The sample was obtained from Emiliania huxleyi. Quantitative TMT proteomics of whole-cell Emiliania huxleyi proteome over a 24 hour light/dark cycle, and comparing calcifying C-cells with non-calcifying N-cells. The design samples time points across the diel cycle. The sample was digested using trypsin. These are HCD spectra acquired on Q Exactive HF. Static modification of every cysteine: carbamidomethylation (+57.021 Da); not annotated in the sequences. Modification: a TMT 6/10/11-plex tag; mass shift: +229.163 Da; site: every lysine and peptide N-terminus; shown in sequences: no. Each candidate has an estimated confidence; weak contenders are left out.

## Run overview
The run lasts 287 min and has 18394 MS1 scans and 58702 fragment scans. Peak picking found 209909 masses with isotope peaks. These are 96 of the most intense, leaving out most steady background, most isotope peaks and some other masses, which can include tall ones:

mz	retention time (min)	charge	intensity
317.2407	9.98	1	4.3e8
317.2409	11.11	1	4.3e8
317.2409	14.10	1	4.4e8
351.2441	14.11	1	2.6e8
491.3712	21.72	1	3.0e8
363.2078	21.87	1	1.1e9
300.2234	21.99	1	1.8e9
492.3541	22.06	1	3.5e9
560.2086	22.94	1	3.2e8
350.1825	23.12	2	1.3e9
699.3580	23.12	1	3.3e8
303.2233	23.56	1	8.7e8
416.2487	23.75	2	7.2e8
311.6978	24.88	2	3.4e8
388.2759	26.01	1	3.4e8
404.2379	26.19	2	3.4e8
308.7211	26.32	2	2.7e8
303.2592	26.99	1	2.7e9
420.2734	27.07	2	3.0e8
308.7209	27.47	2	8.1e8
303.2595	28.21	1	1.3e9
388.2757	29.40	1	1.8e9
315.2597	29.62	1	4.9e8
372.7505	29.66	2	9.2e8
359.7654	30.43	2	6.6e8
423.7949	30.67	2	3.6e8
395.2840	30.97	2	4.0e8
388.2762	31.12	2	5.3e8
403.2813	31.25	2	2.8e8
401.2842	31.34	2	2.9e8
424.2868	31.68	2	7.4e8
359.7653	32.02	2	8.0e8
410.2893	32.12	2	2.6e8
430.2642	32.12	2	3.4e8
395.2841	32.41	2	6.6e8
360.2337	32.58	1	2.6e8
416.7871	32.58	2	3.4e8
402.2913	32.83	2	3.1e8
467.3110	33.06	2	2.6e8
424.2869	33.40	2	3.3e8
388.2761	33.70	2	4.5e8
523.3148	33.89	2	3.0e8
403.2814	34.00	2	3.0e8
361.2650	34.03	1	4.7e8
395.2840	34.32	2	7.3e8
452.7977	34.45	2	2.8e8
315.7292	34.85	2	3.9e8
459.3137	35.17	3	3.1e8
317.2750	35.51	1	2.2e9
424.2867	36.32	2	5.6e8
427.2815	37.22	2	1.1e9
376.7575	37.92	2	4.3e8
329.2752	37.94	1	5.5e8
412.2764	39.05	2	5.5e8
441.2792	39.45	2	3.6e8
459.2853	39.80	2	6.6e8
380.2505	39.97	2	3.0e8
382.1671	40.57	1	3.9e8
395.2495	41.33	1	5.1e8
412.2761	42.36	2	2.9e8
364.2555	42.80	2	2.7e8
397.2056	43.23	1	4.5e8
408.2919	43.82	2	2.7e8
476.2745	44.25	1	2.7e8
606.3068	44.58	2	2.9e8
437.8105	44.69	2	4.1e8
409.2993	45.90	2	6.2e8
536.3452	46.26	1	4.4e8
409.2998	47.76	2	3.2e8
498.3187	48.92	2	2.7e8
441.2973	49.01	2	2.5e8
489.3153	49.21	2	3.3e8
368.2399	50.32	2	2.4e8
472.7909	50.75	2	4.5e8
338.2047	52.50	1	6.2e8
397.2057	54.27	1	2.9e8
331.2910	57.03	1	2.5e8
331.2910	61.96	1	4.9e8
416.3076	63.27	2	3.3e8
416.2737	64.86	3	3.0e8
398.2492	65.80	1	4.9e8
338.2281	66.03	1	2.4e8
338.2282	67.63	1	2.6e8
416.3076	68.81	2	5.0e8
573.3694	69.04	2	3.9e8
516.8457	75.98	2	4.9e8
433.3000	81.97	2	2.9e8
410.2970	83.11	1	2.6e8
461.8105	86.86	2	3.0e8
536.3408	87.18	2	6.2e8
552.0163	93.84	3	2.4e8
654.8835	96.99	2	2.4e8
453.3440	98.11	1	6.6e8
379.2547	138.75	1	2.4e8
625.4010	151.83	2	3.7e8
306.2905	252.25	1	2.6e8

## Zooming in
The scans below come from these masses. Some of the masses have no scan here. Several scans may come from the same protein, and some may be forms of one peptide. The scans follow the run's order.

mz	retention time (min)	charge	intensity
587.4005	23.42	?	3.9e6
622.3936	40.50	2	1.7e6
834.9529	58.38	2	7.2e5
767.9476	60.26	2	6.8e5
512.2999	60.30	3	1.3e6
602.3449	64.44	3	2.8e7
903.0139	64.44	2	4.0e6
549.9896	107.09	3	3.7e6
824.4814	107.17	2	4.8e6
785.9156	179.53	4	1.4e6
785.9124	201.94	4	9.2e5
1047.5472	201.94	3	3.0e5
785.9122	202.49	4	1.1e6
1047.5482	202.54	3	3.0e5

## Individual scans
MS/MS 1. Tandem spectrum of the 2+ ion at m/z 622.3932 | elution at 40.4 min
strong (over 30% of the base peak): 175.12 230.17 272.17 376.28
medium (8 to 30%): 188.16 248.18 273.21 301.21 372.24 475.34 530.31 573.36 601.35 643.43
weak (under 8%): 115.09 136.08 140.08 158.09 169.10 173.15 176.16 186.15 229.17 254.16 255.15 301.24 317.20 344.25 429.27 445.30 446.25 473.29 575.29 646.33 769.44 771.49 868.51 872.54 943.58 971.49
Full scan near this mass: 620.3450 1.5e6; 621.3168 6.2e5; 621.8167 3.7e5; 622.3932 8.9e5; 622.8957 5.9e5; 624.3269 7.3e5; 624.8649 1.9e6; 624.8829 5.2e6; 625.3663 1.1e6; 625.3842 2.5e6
Labelled peaks: 376.28 [y1 +K]; 475.34 [y2 +V]; 643.43 [y4 +PA]; 771.49 [y6 +GA]; 872.54 [y7 +T]; 943.58 [y8 +A]; 301.21 [b1 +A]; 372.24 [b2 +A]; 473.29 [b3 +T]; 530.31 [b4 +G]; 601.35 [b5 +A]; 769.44 [b7 +PA]; 868.51 [b8 +V]; 273.21 [a1]; 344.25 [a2]; 445.30 [a3]; 573.36 [a5]; 230.17 [whole tag]
Best hit: AATGAPAVK (99%)
Source protein: HIT domain-containing protein (EHUX00137_LOCUS17425, A0A7S3SAW5)

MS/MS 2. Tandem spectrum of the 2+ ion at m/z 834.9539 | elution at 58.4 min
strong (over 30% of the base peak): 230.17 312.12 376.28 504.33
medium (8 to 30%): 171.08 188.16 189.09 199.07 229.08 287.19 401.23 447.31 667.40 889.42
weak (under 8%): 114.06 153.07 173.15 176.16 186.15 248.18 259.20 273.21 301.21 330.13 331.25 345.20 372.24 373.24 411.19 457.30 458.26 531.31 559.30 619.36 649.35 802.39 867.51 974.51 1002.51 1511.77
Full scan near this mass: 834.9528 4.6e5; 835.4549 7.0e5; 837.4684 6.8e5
Labelled peaks: 376.28 [y1 +K]; 447.31 [y2 +A]; 504.33 [y3 +G]; 667.40 [y4 +Y]; 867.51 [y6 +SI]; 287.19 [b1 +G]; 401.23 [b2 +N]; 458.26 [b3 +G]; 559.30 [b4 +T]; 802.39 [b7 +GGE]; 889.42 [b8 +S]; 1002.51 [b9 +I]; 259.20 [a1]; 373.24 [a2]; 531.31 [a4]; 974.51 [a9]; 230.17 [whole tag]
Best hit: GNGTGGESIYGAK (99%)
Source protein: Peptidyl-prolyl cis-trans isomerase (EMIHUDRAFT_75296, R1E001)

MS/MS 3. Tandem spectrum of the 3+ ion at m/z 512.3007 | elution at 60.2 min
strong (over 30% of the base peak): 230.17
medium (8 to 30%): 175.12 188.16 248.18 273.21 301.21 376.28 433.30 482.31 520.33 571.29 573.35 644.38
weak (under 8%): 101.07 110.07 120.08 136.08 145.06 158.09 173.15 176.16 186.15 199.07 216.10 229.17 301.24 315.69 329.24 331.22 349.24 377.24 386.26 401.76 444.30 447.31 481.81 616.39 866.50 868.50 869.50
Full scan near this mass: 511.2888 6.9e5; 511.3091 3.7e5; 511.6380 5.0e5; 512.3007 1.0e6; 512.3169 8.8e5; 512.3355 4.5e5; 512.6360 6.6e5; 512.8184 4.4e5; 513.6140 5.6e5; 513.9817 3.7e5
Labelled peaks: 376.28 [y1 +K]; 433.30 [y2 +G]; 520.33 [y3 +S]; 331.22 [b1 +T]; 444.30 [b2 +I]; 573.35 [b3 +E]; 644.38 [b4 +A]; 315.69 [y4-H2O++]; 616.39 [a4]; 101.07 [imm Q]; 230.17 [whole tag]
Best hit: TIEAVGSQSGK (98%)
Source protein: a variant or close relative of Peptidyl-prolyl cis-trans isomerase (EMIHUDRAFT_75296, R1E001)

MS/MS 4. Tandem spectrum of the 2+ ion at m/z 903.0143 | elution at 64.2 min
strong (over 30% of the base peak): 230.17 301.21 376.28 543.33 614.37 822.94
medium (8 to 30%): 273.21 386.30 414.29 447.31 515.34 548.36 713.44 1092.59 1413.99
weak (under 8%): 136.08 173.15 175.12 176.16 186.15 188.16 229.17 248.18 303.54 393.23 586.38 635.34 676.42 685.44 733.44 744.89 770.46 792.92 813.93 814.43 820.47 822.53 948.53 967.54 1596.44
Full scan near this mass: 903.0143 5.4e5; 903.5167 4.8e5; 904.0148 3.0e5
Labelled peaks: 376.28 [y1 +K]; 447.31 [y2 +A]; 548.36 [y3 +T]; 676.42 [y4 +Q]; 733.44 [y5 +G]; 820.47 [y6 +S]; 948.53 [y7 +Q]; 1092.59 [y9 +GS]; 301.21 [b1 +A]; 414.29 [b2 +I]; 543.33 [b3 +E]; 614.37 [b4 +A]; 713.44 [b5 +V]; 770.46 [b6 +G]; 967.54 [b8-H2O]; 273.21 [a1]; 386.30 [a2]; 515.34 [a3]; 586.38 [a4]; 685.44 [a5]; 230.17 [whole tag]
Best hit: AIEAVGSQSGQTAK (99%)
Source protein: Peptidyl-prolyl cis-trans isomerase (EMIHUDRAFT_75296, R1E001)

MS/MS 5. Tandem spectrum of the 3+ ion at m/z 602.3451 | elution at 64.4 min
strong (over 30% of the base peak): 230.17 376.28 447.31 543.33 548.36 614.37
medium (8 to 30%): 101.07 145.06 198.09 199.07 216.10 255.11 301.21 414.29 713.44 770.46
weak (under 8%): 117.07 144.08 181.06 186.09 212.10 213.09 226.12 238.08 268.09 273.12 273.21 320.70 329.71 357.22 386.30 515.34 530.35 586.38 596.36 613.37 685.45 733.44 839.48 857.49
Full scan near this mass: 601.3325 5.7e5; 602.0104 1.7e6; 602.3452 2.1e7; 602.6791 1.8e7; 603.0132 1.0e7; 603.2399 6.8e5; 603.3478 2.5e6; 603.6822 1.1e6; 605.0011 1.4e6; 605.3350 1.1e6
Same neutral mass as scan 4, in a different charge state and at about the same time. The peaks in common include that scan's b3, b4, b5, b6, y1, y2, y3 and y5.
Labelled peaks: 376.28 [y1 +K]; 447.31 [y2 +A]; 548.36 [y3 +T]; 733.44 [y5 +GQ]; 301.21 [b1 +A]; 414.29 [b2 +I]; 543.33 [b3 +E]; 614.37 [b4 +A]; 713.44 [b5 +V]; 770.46 [b6 +G]; 857.49 [b7 +S]; 530.35 [y3-H2O]; 329.71 [y4-H2O++]; 596.36 [b4-H2O]; 839.48 [b7-H2O]; 273.21 [a1]; 386.30 [a2]; 515.34 [a3]; 586.38 [a4]; 685.45 [a5]; 117.07 [internal-GS-CO]; 145.06 [internal-GS]; 186.09 [internal-GQ]; 198.09 [internal-SQ-H2O]; 216.10 [internal-SQ]; 255.11 [internal-GSQ-H2O]; 273.12 [internal-GSQ]; 101.07 [imm Q]; 230.17 [whole tag]
Best hit: AIEAVGSQSGQTAK (99%)
Source protein: Peptidyl-prolyl cis-trans isomerase (EMIHUDRAFT_75296, R1E001)

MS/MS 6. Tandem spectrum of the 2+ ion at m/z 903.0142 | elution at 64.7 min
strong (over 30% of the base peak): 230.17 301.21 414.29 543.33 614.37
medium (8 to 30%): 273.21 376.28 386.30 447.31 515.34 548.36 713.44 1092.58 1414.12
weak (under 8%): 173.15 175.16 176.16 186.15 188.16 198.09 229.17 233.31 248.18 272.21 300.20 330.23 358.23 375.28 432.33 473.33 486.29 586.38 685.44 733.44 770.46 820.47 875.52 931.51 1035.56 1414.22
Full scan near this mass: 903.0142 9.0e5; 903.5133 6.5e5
The same precursor as scan 4. Shared peaks include that scan's b5, b6, y1, y2, y3, y5, y6 and y9.
Labelled peaks: 376.28 [y1 +K]; 447.31 [y2 +A]; 548.36 [y3 +T]; 733.44 [y5 +GQ]; 820.47 [y6 +S]; 1035.56 [y8 +SQ]; 1092.58 [y9 +G]; 301.21 [b1 +A]; 414.29 [b2 +I]; 543.33 [b3 +E]; 614.37 [b4 +A]; 713.44 [b5 +V]; 770.46 [b6 +G]; 931.51 [y7-NH3]; 273.21 [a1]; 386.30 [a2]; 515.34 [a3]; 586.38 [a4]; 685.44 [a5]; 230.17 [whole tag]
Best hit: AIEAVGSQSGQTAK (99%)
Source protein: Peptidyl-prolyl cis-trans isomerase (EMIHUDRAFT_75296, R1E001)

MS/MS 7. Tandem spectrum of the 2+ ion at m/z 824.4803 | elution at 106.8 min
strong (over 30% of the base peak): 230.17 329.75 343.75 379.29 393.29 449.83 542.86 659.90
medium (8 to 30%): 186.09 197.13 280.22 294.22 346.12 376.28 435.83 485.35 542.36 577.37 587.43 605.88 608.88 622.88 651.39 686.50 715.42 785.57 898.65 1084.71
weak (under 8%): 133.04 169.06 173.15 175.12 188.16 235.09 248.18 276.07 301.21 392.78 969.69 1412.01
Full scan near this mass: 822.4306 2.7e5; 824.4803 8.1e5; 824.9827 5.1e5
Labelled peaks: 587.43 [b1 +K]; 686.50 [b2 +V]; 785.57 [b3 +V]; 898.65 [b4 +I]; 969.69 [b5 +A]; 485.35 [b5++]; 1084.71 [b6 +D]; 542.86 [b6++]; 622.88 [b7++ +C]; 651.39 [b8++ +G]; 715.42 [b9++ +Q]; 346.12 [internal-CGQ]; 133.04 [imm C(cam)]; 230.17 [whole tag]
Best hit: KVVIADCGQIS (99%)
Source protein: Peptidyl-prolyl cis-trans isomerase (EMIHUDRAFT_75296, R1E001)

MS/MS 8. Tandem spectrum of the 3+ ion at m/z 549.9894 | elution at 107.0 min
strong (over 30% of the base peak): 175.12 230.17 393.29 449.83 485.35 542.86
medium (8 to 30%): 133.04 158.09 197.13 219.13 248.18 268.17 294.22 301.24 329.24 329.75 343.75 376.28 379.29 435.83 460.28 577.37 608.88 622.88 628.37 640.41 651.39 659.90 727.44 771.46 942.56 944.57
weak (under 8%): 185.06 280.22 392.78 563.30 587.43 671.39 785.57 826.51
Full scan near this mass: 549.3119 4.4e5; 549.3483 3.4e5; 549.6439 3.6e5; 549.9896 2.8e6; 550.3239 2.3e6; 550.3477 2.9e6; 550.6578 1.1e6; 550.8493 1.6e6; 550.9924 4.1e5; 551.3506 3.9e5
The same neutral mass as scan 7, at another charge and at about the same time. The peaks in common include that scan's b1, b3, b5++, b6++, b7++ and b8++.
Labelled peaks: 219.13 [y2 +IS]; 587.43 [b1 +K]; 294.22 [b1++]; 343.75 [b2++ +V]; 785.57 [b3 +V]; 393.29 [b3++]; 449.83 [b4++ +I]; 485.35 [b5++ +A]; 542.86 [b6++ +D]; 622.88 [b7++ +C]; 651.39 [b8++ +G]; 133.04 [imm C(cam)]; 230.17 [whole tag]
Best hit: KVVIADCGQIS (99%)
Source protein: Peptidyl-prolyl cis-trans isomerase (EMIHUDRAFT_75296, R1E001)

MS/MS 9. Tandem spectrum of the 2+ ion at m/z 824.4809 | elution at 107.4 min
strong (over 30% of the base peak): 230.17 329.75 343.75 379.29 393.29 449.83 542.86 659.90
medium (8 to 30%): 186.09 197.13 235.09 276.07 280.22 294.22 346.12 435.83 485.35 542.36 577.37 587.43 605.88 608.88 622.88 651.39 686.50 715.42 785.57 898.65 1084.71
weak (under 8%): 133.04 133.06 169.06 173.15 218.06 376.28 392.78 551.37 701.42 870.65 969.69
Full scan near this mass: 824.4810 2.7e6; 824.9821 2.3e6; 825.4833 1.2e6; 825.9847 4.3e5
Same neutral mass as scan 8, at another charge and at about the same time. Shared peaks include that scan's b1, b3, b5++, b6++, b7++ and b8++.
Labelled peaks: 587.43 [b1 +K]; 686.50 [b2 +V]; 785.57 [b3 +V]; 898.65 [b4 +I]; 969.69 [b5 +A]; 485.35 [b5++]; 1084.71 [b6 +D]; 542.86 [b6++]; 622.88 [b7++ +C]; 651.39 [b8++ +G]; 715.42 [b9++ +Q]; 870.65 [a4]; 346.12 [internal-CGQ]; 133.04 [imm C(cam)]; 230.17 [whole tag]
Best hit: KVVIADCGQIS (99%)
Source protein: Peptidyl-prolyl cis-trans isomerase (EMIHUDRAFT_75296, R1E001)

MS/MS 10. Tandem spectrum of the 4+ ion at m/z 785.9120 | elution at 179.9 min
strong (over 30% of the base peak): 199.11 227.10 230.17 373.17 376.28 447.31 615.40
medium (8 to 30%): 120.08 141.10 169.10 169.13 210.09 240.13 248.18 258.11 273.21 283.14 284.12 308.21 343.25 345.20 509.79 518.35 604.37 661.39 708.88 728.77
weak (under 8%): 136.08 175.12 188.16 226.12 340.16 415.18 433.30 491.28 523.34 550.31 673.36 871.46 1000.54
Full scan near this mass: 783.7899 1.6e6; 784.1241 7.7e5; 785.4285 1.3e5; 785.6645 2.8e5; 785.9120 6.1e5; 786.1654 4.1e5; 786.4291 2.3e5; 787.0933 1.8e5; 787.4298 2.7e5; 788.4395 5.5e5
Labelled peaks: 376.28 [y1 +K]; 447.31 [y2 +A]; 518.35 [y3 +A]; 615.40 [y4 +P]; 308.21 [y4++]; 871.46 [b5]; 240.13 [internal-PAA]; 283.14 [internal-PGQ]; 340.16 [internal-PGQG]; 120.08 [imm F]; 230.17 [whole tag]
Best hit: TVFM(ox)FPGQGAQAVGM(ox)GVEAAESVPAAK (60%); alternatively anything else (40%)
Source protein: Malonyl-CoA:ACP transacylase (MAT) domain-containing protein (EHUX00137_LOCUS34223, A0A7S3TAI4), if the peptide is right

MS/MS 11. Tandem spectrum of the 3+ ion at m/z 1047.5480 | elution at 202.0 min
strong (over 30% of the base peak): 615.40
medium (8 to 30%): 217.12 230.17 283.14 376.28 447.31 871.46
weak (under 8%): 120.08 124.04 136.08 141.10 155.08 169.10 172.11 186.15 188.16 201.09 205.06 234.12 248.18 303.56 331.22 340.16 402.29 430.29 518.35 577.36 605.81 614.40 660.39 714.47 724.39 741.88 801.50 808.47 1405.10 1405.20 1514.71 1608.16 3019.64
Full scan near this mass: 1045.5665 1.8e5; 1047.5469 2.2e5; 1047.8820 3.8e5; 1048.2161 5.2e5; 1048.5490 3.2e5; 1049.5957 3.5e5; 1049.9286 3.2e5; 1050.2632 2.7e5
Labelled peaks: 376.28 [y1 +K]; 447.31 [y2 +A]; 518.35 [y3 +A]; 615.40 [y4 +P]; 714.47 [y5 +V]; 801.50 [y6 +S]; 331.22 [b1 +T]; 430.29 [b2 +V]; 577.36 [b3 +F]; 724.39 [b4 +M(ox)]; 871.46 [b5 +F]; 660.39 [b4-CH4SO]; 402.29 [a2]; 141.10 [internal-PA-CO]; 155.08 [internal-PG]; 169.10 [internal-PA]; 201.09 [internal-EA]; 205.06 [internal-GM(ox)]; 283.14 [internal-PGQ]; 340.16 [internal-PGQG]; 120.08 [imm F]; 230.17 [whole tag]
Best hit: TVFM(ox)FPGQGAQAVGM(ox)GVEAAESVPAAK (90%)
Source protein: Malonyl-CoA:ACP transacylase (MAT) domain-containing protein (EHUX00137_LOCUS34223, A0A7S3TAI4)

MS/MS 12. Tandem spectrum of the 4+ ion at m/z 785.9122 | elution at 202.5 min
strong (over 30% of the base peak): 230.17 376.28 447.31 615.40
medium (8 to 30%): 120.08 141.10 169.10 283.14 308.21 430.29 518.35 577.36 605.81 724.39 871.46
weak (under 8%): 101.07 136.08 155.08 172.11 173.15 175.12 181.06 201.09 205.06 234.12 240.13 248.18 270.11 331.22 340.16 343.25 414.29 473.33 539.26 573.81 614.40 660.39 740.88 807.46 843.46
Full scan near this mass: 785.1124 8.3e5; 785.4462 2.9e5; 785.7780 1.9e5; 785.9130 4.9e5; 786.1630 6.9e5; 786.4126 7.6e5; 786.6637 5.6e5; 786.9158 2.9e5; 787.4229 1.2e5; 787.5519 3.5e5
Same neutral mass as scan 11, in a different charge state and at about the same time. The peaks in common include scan 11's b2, b3, b4, b5, y1, y2, y3 and y4.
Labelled peaks: 376.28 [y1 +K]; 447.31 [y2 +A]; 518.35 [y3 +A]; 615.40 [y4 +P]; 308.21 [y4++]; 331.22 [b1 +T]; 430.29 [b2 +V]; 577.36 [b3 +F]; 724.39 [b4 +M(ox)]; 871.46 [b5 +F]; 660.39 [b4-CH4SO]; 807.46 [b5-CH4SO]; 843.46 [a5]; 141.10 [internal-PA-CO]; 155.08 [internal-PG]; 169.10 [internal-PA]; 201.09 [internal-EA]; 205.06 [internal-GM(ox)]; 240.13 [internal-PAA]; 283.14 [internal-PGQ]; 340.16 [internal-PGQG]; 539.26 [internal-PGQGAQ]; 101.07 [imm Q]; 120.08 [imm F]; 230.17 [whole tag]
Best hit: TVFM(ox)FPGQGAQAVGM(ox)GVEAAESVPAAK (90%)
Source protein: Malonyl-CoA:ACP transacylase (MAT) domain-containing protein (EHUX00137_LOCUS34223, A0A7S3TAI4)

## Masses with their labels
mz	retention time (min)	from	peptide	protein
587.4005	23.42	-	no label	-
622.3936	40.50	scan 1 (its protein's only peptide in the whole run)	AATGAPAVK	HIT domain-containing protein (A0A7S3SAW5) (rests on one peptide)
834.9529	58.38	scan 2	GNGTGGESIYGAK	Peptidyl-prolyl cis-trans isomerase (R1E001)
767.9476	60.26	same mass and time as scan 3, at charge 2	TIEAVGSQSGK	a variant or close relative of Peptidyl-prolyl cis-trans isomerase (R1E001)
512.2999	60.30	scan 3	TIEAVGSQSGK	a variant or close relative of Peptidyl-prolyl cis-trans isomerase (R1E001)
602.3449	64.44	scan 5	AIEAVGSQSGQTAK	Peptidyl-prolyl cis-trans isomerase (R1E001)
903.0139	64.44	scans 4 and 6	AIEAVGSQSGQTAK	Peptidyl-prolyl cis-trans isomerase (R1E001)
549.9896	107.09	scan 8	KVVIADCGQIS	Peptidyl-prolyl cis-trans isomerase (R1E001)
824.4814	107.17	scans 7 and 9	KVVIADCGQIS	Peptidyl-prolyl cis-trans isomerase (R1E001)
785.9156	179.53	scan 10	TVFM(ox)FPGQGAQAVGM(ox)GVEAAESVPAAK (uncertain)	Malonyl-CoA:ACP transacylase (MAT) domain-containing protein (A0A7S3TAI4), if the peptide is right
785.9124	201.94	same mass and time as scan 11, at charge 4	TVFM(ox)FPGQGAQAVGM(ox)GVEAAESVPAAK	Malonyl-CoA:ACP transacylase (MAT) domain-containing protein (A0A7S3TAI4)
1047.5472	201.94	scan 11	TVFM(ox)FPGQGAQAVGM(ox)GVEAAESVPAAK	Malonyl-CoA:ACP transacylase (MAT) domain-containing protein (A0A7S3TAI4)
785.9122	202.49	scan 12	TVFM(ox)FPGQGAQAVGM(ox)GVEAAESVPAAK	Malonyl-CoA:ACP transacylase (MAT) domain-containing protein (A0A7S3TAI4)
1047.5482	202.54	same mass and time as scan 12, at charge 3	TVFM(ox)FPGQGAQAVGM(ox)GVEAAESVPAAK	Malonyl-CoA:ACP transacylase (MAT) domain-containing protein (A0A7S3TAI4)

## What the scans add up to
- Scans 2, 3, 4, 5, 6, 7, 8 and 9: 4 peptides of Peptidyl-prolyl cis-trans isomerase (EMIHUDRAFT_75296, R1E001) or of its close relatives.